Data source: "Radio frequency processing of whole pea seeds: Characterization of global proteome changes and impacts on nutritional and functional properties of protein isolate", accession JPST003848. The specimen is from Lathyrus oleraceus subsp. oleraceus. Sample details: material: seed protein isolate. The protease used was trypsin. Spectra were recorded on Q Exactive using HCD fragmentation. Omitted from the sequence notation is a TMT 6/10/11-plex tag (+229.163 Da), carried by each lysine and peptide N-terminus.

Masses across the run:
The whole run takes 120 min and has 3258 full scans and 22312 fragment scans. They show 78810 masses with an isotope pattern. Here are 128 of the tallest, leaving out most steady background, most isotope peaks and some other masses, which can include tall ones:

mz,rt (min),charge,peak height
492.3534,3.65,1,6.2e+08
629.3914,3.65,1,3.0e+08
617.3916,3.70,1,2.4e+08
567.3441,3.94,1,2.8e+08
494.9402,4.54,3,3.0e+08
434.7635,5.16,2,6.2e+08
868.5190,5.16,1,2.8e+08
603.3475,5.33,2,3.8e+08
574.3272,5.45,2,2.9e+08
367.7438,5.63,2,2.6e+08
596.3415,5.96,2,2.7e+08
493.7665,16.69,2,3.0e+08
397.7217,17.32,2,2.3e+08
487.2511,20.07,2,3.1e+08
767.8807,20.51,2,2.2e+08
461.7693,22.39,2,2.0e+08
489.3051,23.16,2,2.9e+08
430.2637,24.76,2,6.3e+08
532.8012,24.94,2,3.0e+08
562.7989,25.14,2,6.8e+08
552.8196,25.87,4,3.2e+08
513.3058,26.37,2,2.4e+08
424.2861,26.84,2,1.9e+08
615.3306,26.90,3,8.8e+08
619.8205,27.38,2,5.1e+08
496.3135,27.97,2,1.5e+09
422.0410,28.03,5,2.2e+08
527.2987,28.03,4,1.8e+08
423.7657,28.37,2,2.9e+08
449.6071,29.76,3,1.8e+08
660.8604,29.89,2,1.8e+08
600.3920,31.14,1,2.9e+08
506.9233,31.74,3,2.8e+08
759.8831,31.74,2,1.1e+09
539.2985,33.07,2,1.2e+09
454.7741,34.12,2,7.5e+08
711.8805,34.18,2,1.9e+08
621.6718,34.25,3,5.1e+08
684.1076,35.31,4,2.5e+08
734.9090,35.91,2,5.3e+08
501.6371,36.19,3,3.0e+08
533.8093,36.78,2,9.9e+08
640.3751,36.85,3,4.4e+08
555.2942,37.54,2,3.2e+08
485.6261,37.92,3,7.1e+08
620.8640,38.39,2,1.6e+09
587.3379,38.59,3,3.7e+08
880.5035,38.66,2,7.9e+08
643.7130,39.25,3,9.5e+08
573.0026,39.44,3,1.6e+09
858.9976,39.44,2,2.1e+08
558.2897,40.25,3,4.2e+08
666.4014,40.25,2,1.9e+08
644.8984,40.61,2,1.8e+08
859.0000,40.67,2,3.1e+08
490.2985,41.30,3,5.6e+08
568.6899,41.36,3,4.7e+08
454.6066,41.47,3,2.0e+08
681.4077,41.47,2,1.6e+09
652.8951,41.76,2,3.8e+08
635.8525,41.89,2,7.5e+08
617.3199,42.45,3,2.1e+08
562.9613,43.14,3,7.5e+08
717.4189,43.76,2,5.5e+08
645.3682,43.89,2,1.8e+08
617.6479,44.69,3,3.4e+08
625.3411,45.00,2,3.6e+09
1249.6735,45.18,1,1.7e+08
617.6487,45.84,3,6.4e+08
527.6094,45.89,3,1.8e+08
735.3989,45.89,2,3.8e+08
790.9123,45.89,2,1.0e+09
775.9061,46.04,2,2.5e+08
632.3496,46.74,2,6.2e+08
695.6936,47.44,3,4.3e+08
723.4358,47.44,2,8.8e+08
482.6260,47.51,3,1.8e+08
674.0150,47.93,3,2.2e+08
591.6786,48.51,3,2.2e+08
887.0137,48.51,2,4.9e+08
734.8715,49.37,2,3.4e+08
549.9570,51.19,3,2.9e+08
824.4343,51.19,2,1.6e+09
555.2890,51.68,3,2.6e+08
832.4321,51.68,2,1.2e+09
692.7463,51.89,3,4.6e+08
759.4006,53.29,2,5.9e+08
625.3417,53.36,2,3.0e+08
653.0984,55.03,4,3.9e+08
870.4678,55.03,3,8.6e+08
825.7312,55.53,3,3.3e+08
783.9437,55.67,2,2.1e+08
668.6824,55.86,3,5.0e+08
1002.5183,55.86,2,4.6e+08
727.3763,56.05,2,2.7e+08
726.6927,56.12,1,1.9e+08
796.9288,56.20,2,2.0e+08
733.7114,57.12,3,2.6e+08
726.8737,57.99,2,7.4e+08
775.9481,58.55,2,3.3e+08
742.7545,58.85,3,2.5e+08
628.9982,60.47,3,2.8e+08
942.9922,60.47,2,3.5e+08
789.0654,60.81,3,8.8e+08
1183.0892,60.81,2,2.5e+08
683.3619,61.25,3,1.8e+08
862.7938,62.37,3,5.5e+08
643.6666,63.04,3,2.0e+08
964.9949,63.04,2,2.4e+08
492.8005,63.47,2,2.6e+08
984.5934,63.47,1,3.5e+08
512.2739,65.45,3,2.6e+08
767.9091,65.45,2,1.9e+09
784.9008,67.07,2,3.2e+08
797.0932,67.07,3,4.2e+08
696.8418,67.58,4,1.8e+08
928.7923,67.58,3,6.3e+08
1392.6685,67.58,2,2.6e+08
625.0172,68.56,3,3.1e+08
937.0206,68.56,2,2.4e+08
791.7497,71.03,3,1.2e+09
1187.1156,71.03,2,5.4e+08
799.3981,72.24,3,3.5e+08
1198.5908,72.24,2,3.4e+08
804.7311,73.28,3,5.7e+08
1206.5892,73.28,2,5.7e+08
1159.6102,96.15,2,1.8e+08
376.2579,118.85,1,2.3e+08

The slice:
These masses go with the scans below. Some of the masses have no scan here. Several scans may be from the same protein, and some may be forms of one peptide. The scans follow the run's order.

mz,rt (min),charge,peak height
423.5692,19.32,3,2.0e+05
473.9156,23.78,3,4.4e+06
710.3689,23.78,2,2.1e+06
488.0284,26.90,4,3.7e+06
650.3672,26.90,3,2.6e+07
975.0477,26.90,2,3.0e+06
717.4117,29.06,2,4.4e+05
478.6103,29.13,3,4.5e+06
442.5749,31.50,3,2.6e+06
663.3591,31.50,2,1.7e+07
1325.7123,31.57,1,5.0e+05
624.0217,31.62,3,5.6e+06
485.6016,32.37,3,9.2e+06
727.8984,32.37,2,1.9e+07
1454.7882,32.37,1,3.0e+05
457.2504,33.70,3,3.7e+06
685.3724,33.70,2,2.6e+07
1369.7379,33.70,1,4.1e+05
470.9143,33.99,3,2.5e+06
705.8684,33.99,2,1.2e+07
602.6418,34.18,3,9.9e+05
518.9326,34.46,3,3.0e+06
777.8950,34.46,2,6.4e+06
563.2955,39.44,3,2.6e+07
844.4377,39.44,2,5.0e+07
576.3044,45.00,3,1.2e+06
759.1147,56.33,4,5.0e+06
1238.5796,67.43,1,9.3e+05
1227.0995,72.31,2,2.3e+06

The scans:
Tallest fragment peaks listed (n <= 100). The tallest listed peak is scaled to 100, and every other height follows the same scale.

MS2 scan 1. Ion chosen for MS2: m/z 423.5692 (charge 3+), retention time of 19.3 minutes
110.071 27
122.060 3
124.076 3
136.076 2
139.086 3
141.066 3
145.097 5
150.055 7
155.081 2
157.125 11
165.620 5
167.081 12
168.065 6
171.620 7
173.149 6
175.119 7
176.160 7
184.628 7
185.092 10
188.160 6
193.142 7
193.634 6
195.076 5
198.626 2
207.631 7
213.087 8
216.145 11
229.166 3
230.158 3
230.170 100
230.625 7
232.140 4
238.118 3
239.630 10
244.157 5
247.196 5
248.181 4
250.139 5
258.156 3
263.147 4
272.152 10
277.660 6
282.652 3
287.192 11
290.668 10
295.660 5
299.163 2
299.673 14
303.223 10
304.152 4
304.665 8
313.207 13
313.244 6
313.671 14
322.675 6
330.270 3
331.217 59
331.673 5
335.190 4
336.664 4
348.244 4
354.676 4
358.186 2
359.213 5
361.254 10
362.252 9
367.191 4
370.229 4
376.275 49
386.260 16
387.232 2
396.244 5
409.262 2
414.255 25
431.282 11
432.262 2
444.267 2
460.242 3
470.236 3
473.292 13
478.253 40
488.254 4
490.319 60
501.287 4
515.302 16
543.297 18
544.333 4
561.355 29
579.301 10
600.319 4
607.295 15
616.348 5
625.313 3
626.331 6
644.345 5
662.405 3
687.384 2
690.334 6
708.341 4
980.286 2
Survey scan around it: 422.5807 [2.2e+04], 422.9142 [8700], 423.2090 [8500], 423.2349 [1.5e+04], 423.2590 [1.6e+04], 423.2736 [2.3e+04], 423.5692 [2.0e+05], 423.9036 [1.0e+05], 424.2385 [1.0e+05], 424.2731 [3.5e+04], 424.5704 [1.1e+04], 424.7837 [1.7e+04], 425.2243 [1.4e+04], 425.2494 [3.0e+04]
Sequence: TM[Oxidation]ETANK [99%]
Peak annotations: 230.170 = cleaved tag, 303.223 = a1, 331.217 = b1, 376.275 = y1, 414.255 = b2-CH4SO, 460.242 = b2-H2O, 473.292 = y2-NH3, 478.253 = b2, 490.319 = y2, 543.297 = b3-CH4SO, 544.333 = y3-NH3, 561.355 = y3, 579.301 = a3, 607.295 = b3, 644.345 = b4-CH4SO, 662.405 = y4, 690.334 = b4-H2O, 708.341 = b4

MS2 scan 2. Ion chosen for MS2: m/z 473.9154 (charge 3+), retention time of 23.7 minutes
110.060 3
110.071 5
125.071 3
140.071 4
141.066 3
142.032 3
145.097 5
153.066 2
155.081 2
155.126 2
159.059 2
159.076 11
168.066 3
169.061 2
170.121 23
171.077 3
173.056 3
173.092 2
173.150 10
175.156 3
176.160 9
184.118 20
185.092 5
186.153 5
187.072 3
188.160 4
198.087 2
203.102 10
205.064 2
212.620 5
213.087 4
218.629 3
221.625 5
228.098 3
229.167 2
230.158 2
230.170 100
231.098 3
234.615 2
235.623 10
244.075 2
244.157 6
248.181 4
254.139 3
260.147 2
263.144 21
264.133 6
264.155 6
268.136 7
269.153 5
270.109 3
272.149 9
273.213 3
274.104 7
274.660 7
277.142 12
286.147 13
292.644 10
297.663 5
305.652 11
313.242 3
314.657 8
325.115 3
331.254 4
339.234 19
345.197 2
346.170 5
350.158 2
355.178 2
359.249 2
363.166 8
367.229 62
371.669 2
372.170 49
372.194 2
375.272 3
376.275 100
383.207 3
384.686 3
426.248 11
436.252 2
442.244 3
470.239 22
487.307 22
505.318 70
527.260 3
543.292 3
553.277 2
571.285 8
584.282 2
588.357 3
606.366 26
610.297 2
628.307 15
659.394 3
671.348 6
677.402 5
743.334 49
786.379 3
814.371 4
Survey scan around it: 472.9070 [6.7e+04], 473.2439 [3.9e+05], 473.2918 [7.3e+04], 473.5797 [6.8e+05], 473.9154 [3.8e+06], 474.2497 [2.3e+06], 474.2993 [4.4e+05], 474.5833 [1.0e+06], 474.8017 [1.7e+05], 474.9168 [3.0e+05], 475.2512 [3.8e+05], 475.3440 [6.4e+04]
Sequence: HCTGDATEK [99%]
Peak annotations: 110.071 = immonium H, 141.066 = internal TG-H2O, 145.097 = internal AT-CO, 155.081 = internal AT-H2O, 159.076 = internal TG, 173.056 = internal GD, 173.092 = internal AT, 184.118 = b1++, 187.072 = internal DA, 203.102 = internal TE-CO, 205.064 = internal CT, 213.087 = internal TE-H2O, 230.170 = cleaved tag, 231.098 = internal TE, 235.623 = b2++, 244.157 = y2-H2O++, 274.104 = internal TGD, 277.142 = b3-H2O++, 286.147 = b3++, 305.652 = b4-H2O++, 314.657 = b4++, 339.234 = a1, 359.249 = y1-NH3, 363.166 = b5-H2O++, 367.229 = b1, 372.170 = b5++, 376.275 = y1, 442.244 = a2, 470.239 = b2, 487.307 = y2-H2O, 505.318 = y2, 527.260 = y8++, 543.292 = a3, 553.277 = b3-H2O, 571.285 = b3, 588.357 = y3-H2O, 606.366 = y3, 610.297 = b4-H2O, 628.307 = b4, 659.394 = y4-H2O, 677.402 = y4, 743.334 = b5, 786.379 = a6, 814.371 = b6

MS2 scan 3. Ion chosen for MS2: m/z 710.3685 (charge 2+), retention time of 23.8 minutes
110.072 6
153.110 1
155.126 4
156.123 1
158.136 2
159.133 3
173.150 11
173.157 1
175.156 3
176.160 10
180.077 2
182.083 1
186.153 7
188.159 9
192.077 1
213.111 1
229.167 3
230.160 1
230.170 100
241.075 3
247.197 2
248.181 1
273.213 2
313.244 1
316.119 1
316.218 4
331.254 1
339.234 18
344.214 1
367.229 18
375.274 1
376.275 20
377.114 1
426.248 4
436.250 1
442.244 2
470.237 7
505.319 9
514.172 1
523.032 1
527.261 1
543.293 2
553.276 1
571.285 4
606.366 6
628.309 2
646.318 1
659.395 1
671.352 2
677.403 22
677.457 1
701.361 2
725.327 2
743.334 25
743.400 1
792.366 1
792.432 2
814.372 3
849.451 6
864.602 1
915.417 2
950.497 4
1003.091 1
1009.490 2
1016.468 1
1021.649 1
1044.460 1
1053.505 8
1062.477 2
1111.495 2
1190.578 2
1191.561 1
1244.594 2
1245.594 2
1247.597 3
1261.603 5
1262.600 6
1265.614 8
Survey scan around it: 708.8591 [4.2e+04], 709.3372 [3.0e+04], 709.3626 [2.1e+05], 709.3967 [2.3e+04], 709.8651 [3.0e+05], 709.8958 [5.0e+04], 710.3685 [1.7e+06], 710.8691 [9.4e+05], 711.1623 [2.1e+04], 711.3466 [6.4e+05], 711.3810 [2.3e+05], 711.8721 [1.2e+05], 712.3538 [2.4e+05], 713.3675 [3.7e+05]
The same neutral mass as scan 2, at another charge and at about the same time. The peaks in common include that scan's b4, b5, b6, y1, y2, y3, y4 and y8++.
Sequence: HCTGDATEK [99%]
Peak annotations: 110.072 = immonium H, 230.170 = cleaved tag, 339.234 = a1, 367.229 = b1, 376.275 = y1, 377.114 = internal CTGD, 442.244 = a2, 470.237 = b2, 505.319 = y2, 527.261 = y8++, 543.293 = a3, 553.276 = b3-H2O, 571.285 = b3, 606.366 = y3, 628.309 = b4, 659.395 = y4-H2O, 677.403 = y4, 701.361 = precursor-H2O++, 725.327 = b5-H2O, 743.334 = b5, 792.432 = y5, 814.372 = b6, 849.451 = y6, 915.417 = b7, 950.497 = y7, 1016.468 = a8, 1044.460 = b8, 1053.505 = y8

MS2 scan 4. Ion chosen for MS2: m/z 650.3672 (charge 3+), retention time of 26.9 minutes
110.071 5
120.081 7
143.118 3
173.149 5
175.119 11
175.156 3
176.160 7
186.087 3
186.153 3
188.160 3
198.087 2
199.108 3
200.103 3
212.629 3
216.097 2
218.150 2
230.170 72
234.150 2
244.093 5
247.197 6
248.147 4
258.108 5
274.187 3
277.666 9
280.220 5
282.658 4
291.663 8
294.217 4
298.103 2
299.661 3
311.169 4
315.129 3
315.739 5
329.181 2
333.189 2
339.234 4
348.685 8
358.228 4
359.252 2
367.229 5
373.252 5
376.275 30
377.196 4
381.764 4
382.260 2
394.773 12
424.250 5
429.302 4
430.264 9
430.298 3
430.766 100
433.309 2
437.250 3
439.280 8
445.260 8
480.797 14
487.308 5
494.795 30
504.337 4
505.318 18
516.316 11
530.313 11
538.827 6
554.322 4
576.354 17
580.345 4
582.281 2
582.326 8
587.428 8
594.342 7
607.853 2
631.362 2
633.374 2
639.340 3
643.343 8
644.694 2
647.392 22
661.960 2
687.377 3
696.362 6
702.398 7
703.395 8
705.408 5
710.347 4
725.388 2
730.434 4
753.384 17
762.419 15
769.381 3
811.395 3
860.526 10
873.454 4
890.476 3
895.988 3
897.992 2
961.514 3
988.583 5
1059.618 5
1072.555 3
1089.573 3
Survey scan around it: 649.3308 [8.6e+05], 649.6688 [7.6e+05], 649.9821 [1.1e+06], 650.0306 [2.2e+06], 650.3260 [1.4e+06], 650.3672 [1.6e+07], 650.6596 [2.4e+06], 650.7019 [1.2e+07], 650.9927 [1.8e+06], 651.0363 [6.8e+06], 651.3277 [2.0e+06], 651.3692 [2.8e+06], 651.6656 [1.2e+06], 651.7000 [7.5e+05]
Sequence: KASDQAQDAAEK [99%]
Peak annotations: 200.103 = internal QA, 216.097 = internal DQ-CO, 230.170 = cleaved tag, 244.093 = internal DQ, 258.108 = internal DAA, 294.217 = b1++, 315.129 = internal DQA, 359.252 = y1-NH3, 373.252 = b3++, 376.275 = y1, 430.766 = b4++, 487.308 = y2-H2O, 494.795 = b5++, 505.318 = y2, 530.313 = b6++, 576.354 = y3, 587.428 = b1, 594.342 = b7++, 643.343 = b8-NH3++, 644.694 = precursor-NH3+++, 647.392 = y4, 687.377 = b9++, 762.419 = y5, 860.526 = b4, 873.454 = y6-NH3, 890.476 = y6, 961.514 = y7, 988.583 = b5, 1059.618 = b6, 1072.555 = y8-NH3, 1089.573 = y8

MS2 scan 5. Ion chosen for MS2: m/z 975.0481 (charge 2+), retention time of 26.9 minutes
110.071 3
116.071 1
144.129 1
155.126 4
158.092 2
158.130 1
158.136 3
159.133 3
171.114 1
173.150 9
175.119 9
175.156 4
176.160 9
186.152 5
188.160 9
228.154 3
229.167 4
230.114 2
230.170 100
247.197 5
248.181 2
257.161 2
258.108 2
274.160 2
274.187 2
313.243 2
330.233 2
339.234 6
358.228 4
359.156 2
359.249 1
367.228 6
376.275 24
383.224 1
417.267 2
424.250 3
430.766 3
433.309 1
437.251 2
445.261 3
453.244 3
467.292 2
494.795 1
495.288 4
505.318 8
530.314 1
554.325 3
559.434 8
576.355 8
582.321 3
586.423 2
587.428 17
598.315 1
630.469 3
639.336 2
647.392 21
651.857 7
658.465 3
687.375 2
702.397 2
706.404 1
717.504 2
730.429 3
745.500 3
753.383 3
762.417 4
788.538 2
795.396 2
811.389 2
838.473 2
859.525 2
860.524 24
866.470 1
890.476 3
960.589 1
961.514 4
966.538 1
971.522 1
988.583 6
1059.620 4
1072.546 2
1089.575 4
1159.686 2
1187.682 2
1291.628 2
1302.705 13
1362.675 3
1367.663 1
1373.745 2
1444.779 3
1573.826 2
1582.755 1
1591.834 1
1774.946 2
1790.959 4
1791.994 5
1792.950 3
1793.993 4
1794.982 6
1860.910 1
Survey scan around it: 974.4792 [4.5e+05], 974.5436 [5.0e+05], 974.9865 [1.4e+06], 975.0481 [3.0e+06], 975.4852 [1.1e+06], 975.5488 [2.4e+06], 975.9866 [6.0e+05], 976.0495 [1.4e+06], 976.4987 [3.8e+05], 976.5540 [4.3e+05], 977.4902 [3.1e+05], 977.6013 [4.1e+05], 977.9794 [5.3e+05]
The same neutral mass as scan 4, in a different charge state and at about the same time. Shared peaks include scan 4's y1, y2, y3, y4, y5, y6, y7 and y8.
Sequence: KASDQAQDAAEK [99%]
Peak annotations: 230.170 = cleaved tag, 258.108 = internal DAA, 359.249 = y1-NH3, 376.275 = y1, 505.318 = y2, 530.314 = b6++, 559.434 = a1, 576.355 = y3, 587.428 = b1, 630.469 = a2, 647.392 = y4, 651.857 = b8++, 658.465 = b2, 687.375 = b9++, 717.504 = a3, 745.500 = b3, 762.417 = y5, 860.524 = b4, 890.476 = y6, 960.589 = a5, 961.514 = y7, 966.538 = precursor-NH3++, 988.583 = b5, 1059.620 = b6, 1072.546 = y8-NH3, 1089.575 = y8, 1159.686 = a7, 1187.682 = b7, 1291.628 = y10, 1302.705 = b8, 1362.675 = y11, 1373.745 = b9, 1444.779 = b10, 1573.826 = b11

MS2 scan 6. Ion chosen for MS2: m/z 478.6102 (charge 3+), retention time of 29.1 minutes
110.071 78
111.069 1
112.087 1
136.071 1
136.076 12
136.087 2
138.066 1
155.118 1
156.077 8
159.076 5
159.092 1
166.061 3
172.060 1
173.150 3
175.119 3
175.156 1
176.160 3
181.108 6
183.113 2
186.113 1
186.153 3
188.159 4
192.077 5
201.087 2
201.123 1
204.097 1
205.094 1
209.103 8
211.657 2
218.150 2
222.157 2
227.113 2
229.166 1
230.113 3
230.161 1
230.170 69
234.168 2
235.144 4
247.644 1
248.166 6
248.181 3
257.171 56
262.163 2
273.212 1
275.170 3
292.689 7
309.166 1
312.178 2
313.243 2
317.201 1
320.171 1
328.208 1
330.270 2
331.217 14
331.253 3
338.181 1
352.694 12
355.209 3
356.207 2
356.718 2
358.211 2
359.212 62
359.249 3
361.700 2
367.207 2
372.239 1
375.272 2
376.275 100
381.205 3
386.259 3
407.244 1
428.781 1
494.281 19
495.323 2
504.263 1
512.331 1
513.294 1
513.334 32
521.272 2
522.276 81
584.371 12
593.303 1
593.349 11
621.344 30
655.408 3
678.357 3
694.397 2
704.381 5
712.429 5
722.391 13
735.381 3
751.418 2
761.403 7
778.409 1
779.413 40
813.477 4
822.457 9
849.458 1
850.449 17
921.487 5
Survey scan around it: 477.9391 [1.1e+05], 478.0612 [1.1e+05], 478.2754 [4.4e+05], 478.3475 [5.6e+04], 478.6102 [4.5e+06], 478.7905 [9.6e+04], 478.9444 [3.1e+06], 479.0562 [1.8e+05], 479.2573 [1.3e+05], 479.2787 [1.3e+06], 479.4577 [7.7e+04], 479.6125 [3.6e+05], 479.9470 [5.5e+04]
Sequence: EYVTGAAHK [99%]
Peak annotations: 110.071 = immonium H, 136.076 = immonium Y, 159.076 = internal TG, 181.108 = internal AH-CO, 183.113 = internal VT-H2O, 201.123 = internal VT, 209.103 = internal AH, 230.113 = internal TGA, 230.170 = cleaved tag, 257.171 = y2++, 292.689 = y3++, 328.208 = y4++, 331.217 = a1, 356.718 = y5++, 359.212 = b1, 359.249 = y1-NH3, 376.275 = y1, 407.244 = y6++, 494.281 = a2, 495.323 = y2-H2O, 504.263 = b2-H2O, 513.334 = y2, 522.276 = b2, 584.371 = y3, 593.349 = a3, 621.344 = b3, 655.408 = y4, 694.397 = a4, 704.381 = b4-H2O, 712.429 = y5, 722.391 = b4, 751.418 = a5, 761.403 = b5-H2O, 779.413 = b5, 813.477 = y6, 822.457 = a6, 850.449 = b6, 921.487 = b7

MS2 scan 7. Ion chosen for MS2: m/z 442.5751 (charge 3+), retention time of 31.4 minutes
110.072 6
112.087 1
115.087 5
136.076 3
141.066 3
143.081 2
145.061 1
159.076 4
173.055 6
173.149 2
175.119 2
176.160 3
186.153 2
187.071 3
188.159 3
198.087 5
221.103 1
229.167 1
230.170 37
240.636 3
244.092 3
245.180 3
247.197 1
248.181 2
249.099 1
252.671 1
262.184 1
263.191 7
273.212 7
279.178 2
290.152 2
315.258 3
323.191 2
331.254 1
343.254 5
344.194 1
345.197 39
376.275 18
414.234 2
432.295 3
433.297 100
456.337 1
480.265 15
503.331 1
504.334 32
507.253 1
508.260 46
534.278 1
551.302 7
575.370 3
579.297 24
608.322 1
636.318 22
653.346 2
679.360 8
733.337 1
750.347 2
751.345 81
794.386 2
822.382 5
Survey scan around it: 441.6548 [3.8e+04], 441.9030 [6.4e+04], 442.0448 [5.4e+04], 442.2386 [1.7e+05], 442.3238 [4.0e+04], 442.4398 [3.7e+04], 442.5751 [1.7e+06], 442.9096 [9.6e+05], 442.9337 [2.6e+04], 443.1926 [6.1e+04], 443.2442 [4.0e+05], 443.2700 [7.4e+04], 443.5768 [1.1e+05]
Sequence: DYAGDAAGK [99%]
Peak annotations: 115.087 = internal AA-CO, 136.076 = immonium Y, 143.081 = internal AA, 145.061 = internal GD-CO, 159.076 = internal DA-CO, 173.055 = internal GD, 187.071 = internal DA, 230.170 = cleaved tag, 244.092 = internal AGD, 252.671 = y3++, 345.197 = b1, 376.275 = y1, 433.297 = y2, 480.265 = a2, 504.334 = y3, 508.260 = b2, 551.302 = a3, 575.370 = y4, 579.297 = b3, 608.322 = a4, 636.318 = b4, 733.337 = b5-H2O, 751.345 = b5, 794.386 = a6, 822.382 = b6

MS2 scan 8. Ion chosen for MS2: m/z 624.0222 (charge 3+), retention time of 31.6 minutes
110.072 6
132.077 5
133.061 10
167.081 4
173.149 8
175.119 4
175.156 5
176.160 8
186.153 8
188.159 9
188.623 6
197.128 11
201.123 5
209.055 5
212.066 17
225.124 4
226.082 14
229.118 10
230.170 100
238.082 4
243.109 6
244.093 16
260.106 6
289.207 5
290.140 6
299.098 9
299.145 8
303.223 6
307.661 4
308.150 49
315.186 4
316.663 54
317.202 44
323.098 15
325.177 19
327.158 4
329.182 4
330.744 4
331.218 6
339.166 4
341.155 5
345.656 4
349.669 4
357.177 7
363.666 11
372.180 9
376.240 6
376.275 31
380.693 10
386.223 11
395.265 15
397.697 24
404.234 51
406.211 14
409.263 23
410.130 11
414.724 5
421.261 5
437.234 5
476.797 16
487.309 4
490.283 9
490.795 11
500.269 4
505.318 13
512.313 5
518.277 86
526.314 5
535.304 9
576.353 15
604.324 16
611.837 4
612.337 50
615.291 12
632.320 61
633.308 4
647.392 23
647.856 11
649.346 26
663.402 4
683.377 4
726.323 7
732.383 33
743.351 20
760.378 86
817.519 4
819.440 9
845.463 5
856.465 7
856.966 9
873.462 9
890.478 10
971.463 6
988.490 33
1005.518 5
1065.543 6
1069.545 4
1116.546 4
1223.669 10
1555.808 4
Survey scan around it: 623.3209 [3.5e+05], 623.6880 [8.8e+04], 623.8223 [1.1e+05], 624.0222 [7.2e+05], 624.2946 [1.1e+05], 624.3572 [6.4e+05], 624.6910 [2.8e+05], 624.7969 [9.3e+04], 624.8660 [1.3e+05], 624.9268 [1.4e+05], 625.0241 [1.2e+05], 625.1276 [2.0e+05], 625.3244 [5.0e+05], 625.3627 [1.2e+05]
Sequence: TKEYAGDAAEK [99%]
Peak annotations: 230.170 = cleaved tag, 244.093 = internal AGD, 303.223 = a1, 331.218 = b1, 376.275 = y1, 409.263 = b3++, 437.234 = y7-NH3++, 487.309 = y2-H2O, 490.795 = b4++, 505.318 = y2, 526.314 = b5++, 576.353 = y3, 612.337 = b7++, 647.392 = y4, 647.856 = b8++, 683.377 = b9++, 817.519 = b3, 819.440 = y6, 890.478 = y7, 1223.669 = b7

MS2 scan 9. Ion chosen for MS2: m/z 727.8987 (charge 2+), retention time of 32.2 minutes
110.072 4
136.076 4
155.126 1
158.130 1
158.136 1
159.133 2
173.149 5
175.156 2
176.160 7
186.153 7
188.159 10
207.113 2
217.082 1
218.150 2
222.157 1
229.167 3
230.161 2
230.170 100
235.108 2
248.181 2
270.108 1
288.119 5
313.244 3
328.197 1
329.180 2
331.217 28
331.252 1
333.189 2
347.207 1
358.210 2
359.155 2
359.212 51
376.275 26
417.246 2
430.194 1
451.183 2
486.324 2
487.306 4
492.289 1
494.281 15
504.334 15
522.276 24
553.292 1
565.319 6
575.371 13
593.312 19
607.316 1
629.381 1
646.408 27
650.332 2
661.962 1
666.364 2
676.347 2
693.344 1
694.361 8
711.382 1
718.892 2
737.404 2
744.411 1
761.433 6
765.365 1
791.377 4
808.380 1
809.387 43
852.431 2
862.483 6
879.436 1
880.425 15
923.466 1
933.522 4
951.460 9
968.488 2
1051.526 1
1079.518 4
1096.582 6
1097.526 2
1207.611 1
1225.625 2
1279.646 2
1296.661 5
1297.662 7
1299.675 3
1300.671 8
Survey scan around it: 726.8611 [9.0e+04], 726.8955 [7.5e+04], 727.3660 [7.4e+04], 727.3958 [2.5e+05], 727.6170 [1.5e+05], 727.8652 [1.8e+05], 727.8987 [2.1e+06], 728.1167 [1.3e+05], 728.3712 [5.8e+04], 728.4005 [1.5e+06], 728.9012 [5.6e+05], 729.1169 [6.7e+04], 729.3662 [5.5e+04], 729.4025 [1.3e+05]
Sequence: EYATDAAQK [99%]
Peak annotations: 136.076 = immonium Y, 207.113 = internal YA-CO, 217.082 = internal TD, 230.170 = cleaved tag, 235.108 = internal YA, 270.108 = internal ATD-H2O, 288.119 = internal ATD, 331.217 = a1, 359.155 = internal ATDA, 359.212 = b1, 376.275 = y1, 451.183 = internal YATD, 486.324 = y2-H2O, 487.306 = y2-NH3, 494.281 = a2, 504.334 = y2, 522.276 = b2, 565.319 = a3, 575.371 = y3, 593.312 = b3, 629.381 = y4-NH3, 646.408 = y4, 666.364 = a4, 676.347 = b4-H2O, 694.361 = b4, 718.892 = precursor-H2O++, 744.411 = y5-NH3, 761.433 = y5, 791.377 = b5-H2O, 809.387 = b5, 852.431 = a6, 862.483 = y6, 880.425 = b6, 923.466 = a7, 933.522 = y7, 951.460 = b7, 1051.526 = a8, 1079.518 = b8, 1096.582 = y8

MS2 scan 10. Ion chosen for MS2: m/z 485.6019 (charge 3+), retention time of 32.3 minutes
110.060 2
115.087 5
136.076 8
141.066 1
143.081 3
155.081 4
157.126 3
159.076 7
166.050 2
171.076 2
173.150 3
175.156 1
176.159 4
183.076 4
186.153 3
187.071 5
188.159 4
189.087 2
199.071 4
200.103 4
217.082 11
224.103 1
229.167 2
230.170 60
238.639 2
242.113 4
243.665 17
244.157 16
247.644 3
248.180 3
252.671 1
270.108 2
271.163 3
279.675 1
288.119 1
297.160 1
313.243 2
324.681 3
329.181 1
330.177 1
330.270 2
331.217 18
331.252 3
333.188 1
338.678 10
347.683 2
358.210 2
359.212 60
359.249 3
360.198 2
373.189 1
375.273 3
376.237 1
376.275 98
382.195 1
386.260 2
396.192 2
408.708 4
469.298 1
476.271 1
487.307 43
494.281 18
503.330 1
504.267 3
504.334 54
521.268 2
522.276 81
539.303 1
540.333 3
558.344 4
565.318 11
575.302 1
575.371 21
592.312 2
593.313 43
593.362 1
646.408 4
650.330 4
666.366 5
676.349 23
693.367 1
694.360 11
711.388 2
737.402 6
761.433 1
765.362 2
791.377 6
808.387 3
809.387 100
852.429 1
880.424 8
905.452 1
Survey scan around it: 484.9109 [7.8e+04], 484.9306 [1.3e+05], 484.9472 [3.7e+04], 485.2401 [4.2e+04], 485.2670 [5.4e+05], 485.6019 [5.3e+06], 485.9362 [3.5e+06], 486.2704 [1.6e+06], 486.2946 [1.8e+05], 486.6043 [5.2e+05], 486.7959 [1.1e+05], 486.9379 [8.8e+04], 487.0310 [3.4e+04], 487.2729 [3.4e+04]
The same neutral mass as scan 9, in a different charge state and at about the same time. Recurring here: scan 9's b4, b5, b6, y1, y2, y3, y4 and y5.
Sequence: EYATDAAQK [99%]
Peak annotations: 115.087 = internal AA-CO, 136.076 = immonium Y, 143.081 = internal AA, 159.076 = internal DA-CO, 187.071 = internal DA, 189.087 = internal TD-CO, 199.071 = internal TD-H2O, 200.103 = internal AQ, 217.082 = internal TD, 230.170 = cleaved tag, 244.157 = y2-NH3++, 252.671 = y2++, 270.108 = internal ATD-H2O, 279.675 = y3-NH3++, 288.119 = internal ATD, 331.217 = a1, 359.212 = b1, 359.249 = y1-NH3, 376.275 = y1, 487.307 = y2-NH3, 494.281 = a2, 504.267 = b2-H2O, 504.334 = y2, 522.276 = b2, 558.344 = y3-NH3, 565.318 = a3, 575.302 = b3-H2O, 575.371 = y3, 593.313 = b3, 646.408 = y4, 666.366 = a4, 676.349 = b4-H2O, 694.360 = b4, 761.433 = y5, 791.377 = b5-H2O, 809.387 = b5, 852.429 = a6, 880.424 = b6

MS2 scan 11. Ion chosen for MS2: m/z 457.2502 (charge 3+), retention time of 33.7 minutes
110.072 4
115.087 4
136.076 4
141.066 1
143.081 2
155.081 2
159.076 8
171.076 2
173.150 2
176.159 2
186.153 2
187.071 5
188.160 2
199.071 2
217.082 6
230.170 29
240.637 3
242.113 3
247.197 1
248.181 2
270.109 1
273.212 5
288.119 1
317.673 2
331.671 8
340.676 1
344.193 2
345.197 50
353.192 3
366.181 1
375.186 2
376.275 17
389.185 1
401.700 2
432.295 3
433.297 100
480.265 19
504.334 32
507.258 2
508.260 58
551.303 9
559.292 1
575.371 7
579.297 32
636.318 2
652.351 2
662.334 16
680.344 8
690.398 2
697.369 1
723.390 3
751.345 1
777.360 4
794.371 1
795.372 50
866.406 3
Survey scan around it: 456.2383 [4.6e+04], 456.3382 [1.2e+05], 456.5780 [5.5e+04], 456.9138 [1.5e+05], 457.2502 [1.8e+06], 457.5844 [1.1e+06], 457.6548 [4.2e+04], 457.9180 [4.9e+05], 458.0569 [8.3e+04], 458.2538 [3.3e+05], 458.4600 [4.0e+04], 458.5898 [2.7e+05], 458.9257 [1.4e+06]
Sequence: DYATDAAGK [99%]
Peak annotations: 115.087 = internal AA-CO, 136.076 = immonium Y, 143.081 = internal AA, 159.076 = internal DA-CO, 187.071 = internal DA, 199.071 = internal TD-H2O, 217.082 = internal TD, 230.170 = cleaved tag, 270.109 = internal ATD-H2O, 288.119 = internal ATD, 345.197 = b1, 376.275 = y1, 433.297 = y2, 480.265 = a2, 504.334 = y3, 508.260 = b2, 551.303 = a3, 575.371 = y4, 579.297 = b3, 652.351 = a4, 662.334 = b4-H2O, 680.344 = b4, 690.398 = y5, 777.360 = b5-H2O, 795.372 = b5, 866.406 = b6

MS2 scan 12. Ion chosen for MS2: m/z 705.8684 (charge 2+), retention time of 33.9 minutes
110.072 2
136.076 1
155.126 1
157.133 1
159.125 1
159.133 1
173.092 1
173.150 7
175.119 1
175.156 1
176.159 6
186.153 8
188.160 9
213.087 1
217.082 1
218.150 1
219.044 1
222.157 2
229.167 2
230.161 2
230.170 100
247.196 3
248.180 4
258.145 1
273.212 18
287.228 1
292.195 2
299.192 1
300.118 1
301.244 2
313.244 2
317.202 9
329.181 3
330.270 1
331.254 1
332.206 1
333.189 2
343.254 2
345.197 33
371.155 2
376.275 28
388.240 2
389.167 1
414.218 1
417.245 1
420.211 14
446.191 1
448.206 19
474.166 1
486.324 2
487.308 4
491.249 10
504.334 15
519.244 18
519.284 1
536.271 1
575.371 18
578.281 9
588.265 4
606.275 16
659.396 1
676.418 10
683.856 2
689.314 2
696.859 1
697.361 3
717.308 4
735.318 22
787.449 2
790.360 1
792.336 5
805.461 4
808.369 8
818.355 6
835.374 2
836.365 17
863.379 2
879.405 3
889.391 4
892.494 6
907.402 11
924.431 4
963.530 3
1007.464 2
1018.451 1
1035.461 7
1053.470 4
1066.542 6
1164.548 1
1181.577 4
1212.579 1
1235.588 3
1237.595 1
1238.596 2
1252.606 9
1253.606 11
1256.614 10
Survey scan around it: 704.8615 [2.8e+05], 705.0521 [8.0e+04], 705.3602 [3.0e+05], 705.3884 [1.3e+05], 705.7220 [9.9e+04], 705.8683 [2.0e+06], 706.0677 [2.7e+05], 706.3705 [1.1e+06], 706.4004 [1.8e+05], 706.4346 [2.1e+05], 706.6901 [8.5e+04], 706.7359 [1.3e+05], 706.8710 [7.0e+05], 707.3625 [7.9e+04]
Sequence: DCASETAQK [99%]
Peak annotations: 173.092 = internal TA, 217.082 = internal SE, 230.170 = cleaved tag, 317.202 = a1, 345.197 = b1, 376.275 = y1, 389.167 = internal ASET, 420.211 = a2, 448.206 = b2, 486.324 = y2-H2O, 487.308 = y2-NH3, 491.249 = a3, 504.334 = y2, 519.244 = b3, 575.371 = y3, 578.281 = a4, 588.265 = b4-H2O, 606.275 = b4, 659.396 = y4-NH3, 676.418 = y4, 696.859 = precursor-H2O++, 697.361 = precursor-NH3++, 717.308 = b5-H2O, 735.318 = b5, 787.449 = y5-H2O, 805.461 = y5, 808.369 = a6, 818.355 = b6-H2O, 836.365 = b6, 879.405 = a7, 889.391 = b7-H2O, 892.494 = y6, 907.402 = b7, 963.530 = y7, 1007.464 = a8, 1035.461 = b8, 1066.542 = y8

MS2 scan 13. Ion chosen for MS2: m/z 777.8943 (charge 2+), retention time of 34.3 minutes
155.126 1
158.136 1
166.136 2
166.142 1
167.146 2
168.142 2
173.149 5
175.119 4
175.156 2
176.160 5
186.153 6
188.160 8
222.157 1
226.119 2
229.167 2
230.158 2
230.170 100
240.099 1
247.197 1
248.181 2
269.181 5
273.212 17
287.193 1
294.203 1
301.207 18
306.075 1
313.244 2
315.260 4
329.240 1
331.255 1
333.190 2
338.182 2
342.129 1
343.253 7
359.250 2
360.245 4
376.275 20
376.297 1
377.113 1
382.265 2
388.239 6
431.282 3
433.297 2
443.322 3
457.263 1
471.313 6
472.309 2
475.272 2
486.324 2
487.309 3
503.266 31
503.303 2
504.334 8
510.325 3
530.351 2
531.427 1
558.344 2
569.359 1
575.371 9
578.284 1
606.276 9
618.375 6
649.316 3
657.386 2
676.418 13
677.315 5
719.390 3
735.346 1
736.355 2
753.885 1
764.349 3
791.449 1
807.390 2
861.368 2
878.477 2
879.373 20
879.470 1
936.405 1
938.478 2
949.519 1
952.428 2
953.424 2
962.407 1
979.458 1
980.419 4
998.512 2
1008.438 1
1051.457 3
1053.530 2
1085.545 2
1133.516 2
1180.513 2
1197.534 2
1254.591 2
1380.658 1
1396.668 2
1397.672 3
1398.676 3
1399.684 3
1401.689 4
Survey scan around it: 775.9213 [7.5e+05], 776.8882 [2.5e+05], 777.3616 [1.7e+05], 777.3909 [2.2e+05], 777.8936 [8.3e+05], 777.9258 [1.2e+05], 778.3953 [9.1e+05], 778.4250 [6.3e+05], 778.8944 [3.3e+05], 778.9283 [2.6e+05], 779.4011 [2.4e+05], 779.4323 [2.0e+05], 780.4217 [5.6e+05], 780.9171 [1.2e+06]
Sequence: ASDCASDTAQK [99%]
Peak annotations: 230.170 = cleaved tag, 273.212 = a1, 301.207 = b1, 306.075 = internal SDC, 359.250 = y1-NH3, 360.245 = a2, 376.275 = y1, 377.113 = internal SDCA, 388.239 = b2, 475.272 = a3, 486.324 = y2-H2O, 487.309 = y2-NH3, 503.266 = b3, 504.334 = y2, 558.344 = y3-NH3, 575.371 = y3, 578.284 = a4, 606.276 = b4, 649.316 = a5, 676.418 = y4, 677.315 = b5, 736.355 = a6, 764.349 = b6, 791.449 = y5, 861.368 = b7-H2O, 878.477 = y6, 879.373 = b7, 949.519 = y7, 952.428 = a8, 953.424 = a8 M+1, 962.407 = b8-H2O, 980.419 = b8, 1051.457 = b9, 1254.591 = y10

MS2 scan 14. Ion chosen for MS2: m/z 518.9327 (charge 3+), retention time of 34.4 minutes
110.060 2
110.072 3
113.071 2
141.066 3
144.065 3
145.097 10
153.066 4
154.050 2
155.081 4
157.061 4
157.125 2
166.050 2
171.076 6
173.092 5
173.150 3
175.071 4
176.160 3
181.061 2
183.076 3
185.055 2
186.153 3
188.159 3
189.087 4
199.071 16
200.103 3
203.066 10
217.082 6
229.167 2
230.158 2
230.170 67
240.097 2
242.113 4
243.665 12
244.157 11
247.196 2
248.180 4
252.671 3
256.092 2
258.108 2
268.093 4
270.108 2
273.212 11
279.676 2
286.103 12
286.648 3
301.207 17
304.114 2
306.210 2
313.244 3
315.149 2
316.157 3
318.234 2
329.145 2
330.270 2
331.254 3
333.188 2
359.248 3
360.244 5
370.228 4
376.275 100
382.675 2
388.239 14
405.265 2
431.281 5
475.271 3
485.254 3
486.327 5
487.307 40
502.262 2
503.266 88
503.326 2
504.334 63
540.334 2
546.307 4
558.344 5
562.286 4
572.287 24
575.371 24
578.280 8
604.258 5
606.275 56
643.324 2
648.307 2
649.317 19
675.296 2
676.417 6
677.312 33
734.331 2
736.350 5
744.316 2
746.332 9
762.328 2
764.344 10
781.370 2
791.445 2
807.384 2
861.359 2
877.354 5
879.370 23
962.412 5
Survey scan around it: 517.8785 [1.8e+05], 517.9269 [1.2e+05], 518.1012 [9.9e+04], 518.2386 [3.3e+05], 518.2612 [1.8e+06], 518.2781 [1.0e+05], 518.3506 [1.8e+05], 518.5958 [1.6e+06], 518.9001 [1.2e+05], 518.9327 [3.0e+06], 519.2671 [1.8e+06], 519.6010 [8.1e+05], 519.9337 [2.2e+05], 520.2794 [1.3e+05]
Same neutral mass as scan 13, in a different charge state and at about the same time. Shared peaks include that scan's b5, b6, b7, y1, y2, y3, y4 and y5.
Sequence: ASDCASDTAQK [99%]
Peak annotations: 145.097 = internal TA-CO, 155.081 = internal TA-H2O, 173.092 = internal TA, 175.071 = internal SD-CO, 185.055 = internal SD-H2O, 189.087 = internal DT-CO, 199.071 = internal DT-H2O, 200.103 = internal AQ, 203.066 = internal SD, 217.082 = internal DT, 230.170 = cleaved tag, 244.157 = y2-NH3++, 252.671 = y2++, 273.212 = a1, 279.676 = y3-NH3++, 286.103 = internal SDT-H2O, 301.207 = b1, 304.114 = internal SDT, 359.248 = y1-NH3, 360.244 = a2, 370.228 = b2-H2O, 376.275 = y1, 388.239 = b2, 475.271 = a3, 485.254 = b3-H2O, 486.327 = y2-H2O, 487.307 = y2-NH3, 503.266 = b3, 504.334 = y2, 558.344 = y3-NH3, 575.371 = y3, 578.280 = a4, 606.275 = b4, 649.317 = a5, 676.417 = y4, 677.312 = b5, 736.350 = a6, 746.332 = b6-H2O, 764.344 = b6, 791.445 = y5, 861.359 = b7-H2O, 879.370 = b7, 962.412 = b8-H2O

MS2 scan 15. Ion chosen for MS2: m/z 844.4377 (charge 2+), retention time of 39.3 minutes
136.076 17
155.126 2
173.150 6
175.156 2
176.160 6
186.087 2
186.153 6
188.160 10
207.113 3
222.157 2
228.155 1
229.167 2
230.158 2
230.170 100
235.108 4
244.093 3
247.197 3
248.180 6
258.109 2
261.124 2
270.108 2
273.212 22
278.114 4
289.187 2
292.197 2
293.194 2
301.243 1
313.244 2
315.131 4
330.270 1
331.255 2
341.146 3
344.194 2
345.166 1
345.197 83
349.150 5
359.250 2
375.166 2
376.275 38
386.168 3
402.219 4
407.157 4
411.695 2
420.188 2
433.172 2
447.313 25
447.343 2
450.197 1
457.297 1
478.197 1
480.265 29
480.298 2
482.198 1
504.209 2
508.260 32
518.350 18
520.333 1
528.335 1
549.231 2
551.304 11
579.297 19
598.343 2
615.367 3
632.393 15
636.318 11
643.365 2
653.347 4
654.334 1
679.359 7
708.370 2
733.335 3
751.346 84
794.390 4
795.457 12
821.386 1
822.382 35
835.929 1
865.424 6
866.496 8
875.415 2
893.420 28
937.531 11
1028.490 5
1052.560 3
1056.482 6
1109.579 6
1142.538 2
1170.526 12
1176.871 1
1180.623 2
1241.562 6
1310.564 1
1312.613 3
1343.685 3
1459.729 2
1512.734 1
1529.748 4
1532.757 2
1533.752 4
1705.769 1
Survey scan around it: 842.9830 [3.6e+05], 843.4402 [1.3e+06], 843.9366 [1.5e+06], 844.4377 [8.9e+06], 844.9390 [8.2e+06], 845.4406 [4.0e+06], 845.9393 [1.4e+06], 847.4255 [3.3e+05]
Sequence: DYAGDAAYNAAK [99%]
Peak annotations: 136.076 = immonium Y, 186.087 = internal NA, 207.113 = internal YA-CO, 230.170 = cleaved tag, 235.108 = internal YA, 244.093 = internal AGD, 258.109 = internal DAA, 278.114 = internal YN, 315.131 = internal AGDA, 345.197 = b1, 349.150 = internal AYN, 359.250 = y1-NH3, 376.275 = y1, 407.157 = internal YAGD, 420.188 = internal AAYN, 447.313 = y2, 480.265 = a2, 508.260 = b2, 518.350 = y3, 551.304 = a3, 579.297 = b3, 615.367 = y4-NH3, 632.393 = y4, 636.318 = b4, 733.335 = b5-H2O, 751.346 = b5, 794.390 = a6, 795.457 = y5, 822.382 = b6, 835.929 = precursor-NH3++, 865.424 = a7, 866.496 = y6, 875.415 = b7-H2O, 893.420 = b7, 937.531 = y7, 1028.490 = a8, 1052.560 = y8, 1056.482 = b8, 1109.579 = y9, 1142.538 = a9, 1170.526 = b9, 1180.623 = y10, 1241.562 = b10, 1343.685 = y11

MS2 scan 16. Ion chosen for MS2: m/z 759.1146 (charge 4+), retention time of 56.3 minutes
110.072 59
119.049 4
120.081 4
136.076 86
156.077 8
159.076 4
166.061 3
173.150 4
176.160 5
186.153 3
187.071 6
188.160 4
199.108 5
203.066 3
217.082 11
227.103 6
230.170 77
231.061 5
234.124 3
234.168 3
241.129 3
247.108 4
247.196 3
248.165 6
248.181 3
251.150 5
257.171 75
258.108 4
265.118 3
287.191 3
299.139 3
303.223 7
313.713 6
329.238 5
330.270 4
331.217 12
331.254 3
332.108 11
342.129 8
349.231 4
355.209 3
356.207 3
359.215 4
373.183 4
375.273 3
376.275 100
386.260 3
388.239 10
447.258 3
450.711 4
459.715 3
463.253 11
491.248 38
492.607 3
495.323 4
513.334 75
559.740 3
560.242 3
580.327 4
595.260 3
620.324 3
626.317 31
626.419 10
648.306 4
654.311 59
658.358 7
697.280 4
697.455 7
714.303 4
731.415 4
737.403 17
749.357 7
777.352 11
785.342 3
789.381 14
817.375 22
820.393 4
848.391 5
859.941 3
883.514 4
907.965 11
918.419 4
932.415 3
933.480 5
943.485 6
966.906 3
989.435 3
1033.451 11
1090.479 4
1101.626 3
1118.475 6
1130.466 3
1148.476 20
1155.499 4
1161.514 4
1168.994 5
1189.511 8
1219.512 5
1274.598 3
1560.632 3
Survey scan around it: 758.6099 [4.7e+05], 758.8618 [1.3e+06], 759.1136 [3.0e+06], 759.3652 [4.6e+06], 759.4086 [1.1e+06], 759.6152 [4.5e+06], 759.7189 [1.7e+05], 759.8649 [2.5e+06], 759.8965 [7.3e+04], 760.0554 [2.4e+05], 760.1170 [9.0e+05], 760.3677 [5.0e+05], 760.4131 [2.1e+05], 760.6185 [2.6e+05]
Sequence: TGCYYTDDAPEDTRDFAGEALHK [99%]
Peak annotations: 110.072 = immonium H, 120.081 = immonium F, 136.076 = immonium Y, 159.076 = internal DA-CO, 187.071 = internal DA, 199.108 = internal PE-CO, 203.066 = internal DD-CO, 217.082 = internal TD, 227.103 = internal PE, 230.170 = cleaved tag, 231.061 = internal DD, 247.108 = internal YT-H2O, 251.150 = internal LH, 257.171 = y2++, 258.108 = internal AGE, 265.118 = internal YT, 303.223 = a1, 313.713 = y3++, 331.217 = b1, 332.108 = internal TDD, 342.129 = internal PED, 349.231 = y4++, 373.183 = internal DTR, 376.275 = y1, 388.239 = b2, 463.253 = a3, 491.248 = b3, 495.323 = y2-H2O, 513.334 = y2, 626.317 = a4, 626.419 = y3, 654.311 = b4, 697.455 = y4, 714.303 = internal PEDTRD, 737.403 = y11++, 789.381 = a5, 817.375 = b5, 883.514 = y6, 907.965 = y14++, 918.419 = b6, 943.485 = y15++, 966.906 = b15++, 1033.451 = b7, 1101.626 = y8, 1130.466 = b8-H2O, 1148.476 = b8, 1168.994 = b19++, 1219.512 = b9, 1560.632 = b12

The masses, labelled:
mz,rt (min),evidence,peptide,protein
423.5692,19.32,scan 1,TM[Oxidation]ETANK,Uncharacterized protein (A0A9D5AKI1)
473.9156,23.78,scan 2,HCTGDATEK,Uncharacterized protein (A0A9D5AKI1)
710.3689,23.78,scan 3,HCTGDATEK,Uncharacterized protein (A0A9D5AKI1)
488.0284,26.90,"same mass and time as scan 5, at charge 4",KASDQAQDAAEK,Uncharacterized protein (A0A9D5AKI1)
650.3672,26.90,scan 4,KASDQAQDAAEK,Uncharacterized protein (A0A9D5AKI1)
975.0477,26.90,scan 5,KASDQAQDAAEK,Uncharacterized protein (A0A9D5AKI1)
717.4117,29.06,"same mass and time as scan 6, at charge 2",EYVTGAAHK,Uncharacterized protein (A0A9D5AKI1)
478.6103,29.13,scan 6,EYVTGAAHK,Uncharacterized protein (A0A9D5AKI1)
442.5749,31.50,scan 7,DYAGDAAGK,Uncharacterized protein (A0A9D5AKI1)
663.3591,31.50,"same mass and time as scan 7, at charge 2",DYAGDAAGK,Uncharacterized protein (A0A9D5AKI1)
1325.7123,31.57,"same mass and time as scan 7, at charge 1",DYAGDAAGK,Uncharacterized protein (A0A9D5AKI1)
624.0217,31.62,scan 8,TKEYAGDAAEK,Uncharacterized protein (A0A9D5AKI1)
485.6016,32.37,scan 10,EYATDAAQK,Uncharacterized protein (A0A9D5AKI1)
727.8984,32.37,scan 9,EYATDAAQK,Uncharacterized protein (A0A9D5AKI1)
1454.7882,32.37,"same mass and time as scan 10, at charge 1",EYATDAAQK,Uncharacterized protein (A0A9D5AKI1)
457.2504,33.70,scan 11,DYATDAAGK,Uncharacterized protein (A0A9D5AKI1)
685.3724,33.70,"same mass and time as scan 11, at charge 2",DYATDAAGK,Uncharacterized protein (A0A9D5AKI1)
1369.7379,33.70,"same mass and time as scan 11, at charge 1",DYATDAAGK,Uncharacterized protein (A0A9D5AKI1)
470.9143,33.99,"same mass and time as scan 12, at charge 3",DCASETAQK,Uncharacterized protein (A0A9D5AKI1)
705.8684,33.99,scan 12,DCASETAQK,Uncharacterized protein (A0A9D5AKI1)
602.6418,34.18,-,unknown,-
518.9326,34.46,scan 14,ASDCASDTAQK,Uncharacterized protein (A0A9D5AKI1)
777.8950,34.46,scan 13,ASDCASDTAQK,Uncharacterized protein (A0A9D5AKI1)
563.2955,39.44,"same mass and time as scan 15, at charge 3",DYAGDAAYNAAK,Uncharacterized protein (A0A9D5AKI1)
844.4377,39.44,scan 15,DYAGDAAYNAAK,Uncharacterized protein (A0A9D5AKI1)
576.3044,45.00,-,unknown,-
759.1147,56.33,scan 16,TGCYYTDDAPEDTRDFAGEALHK,Uncharacterized protein (A0A9D5AKI1)
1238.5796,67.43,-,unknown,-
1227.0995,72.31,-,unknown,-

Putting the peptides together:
- Scans 1, 2, 3, 4, 5, 6, 7, 8, 9, 10, 11, 12, 13, 14, 15 and 16: 12 peptides of Uncharacterized protein (KIW84_040763, A0A9D5AKI1). These scans cover residues 46-52, 91-101, 104-112, 119-130, 144-152, 155-186, 189-197, 204-212, 233-241, 262-273 and 275-285 of its 460 residues.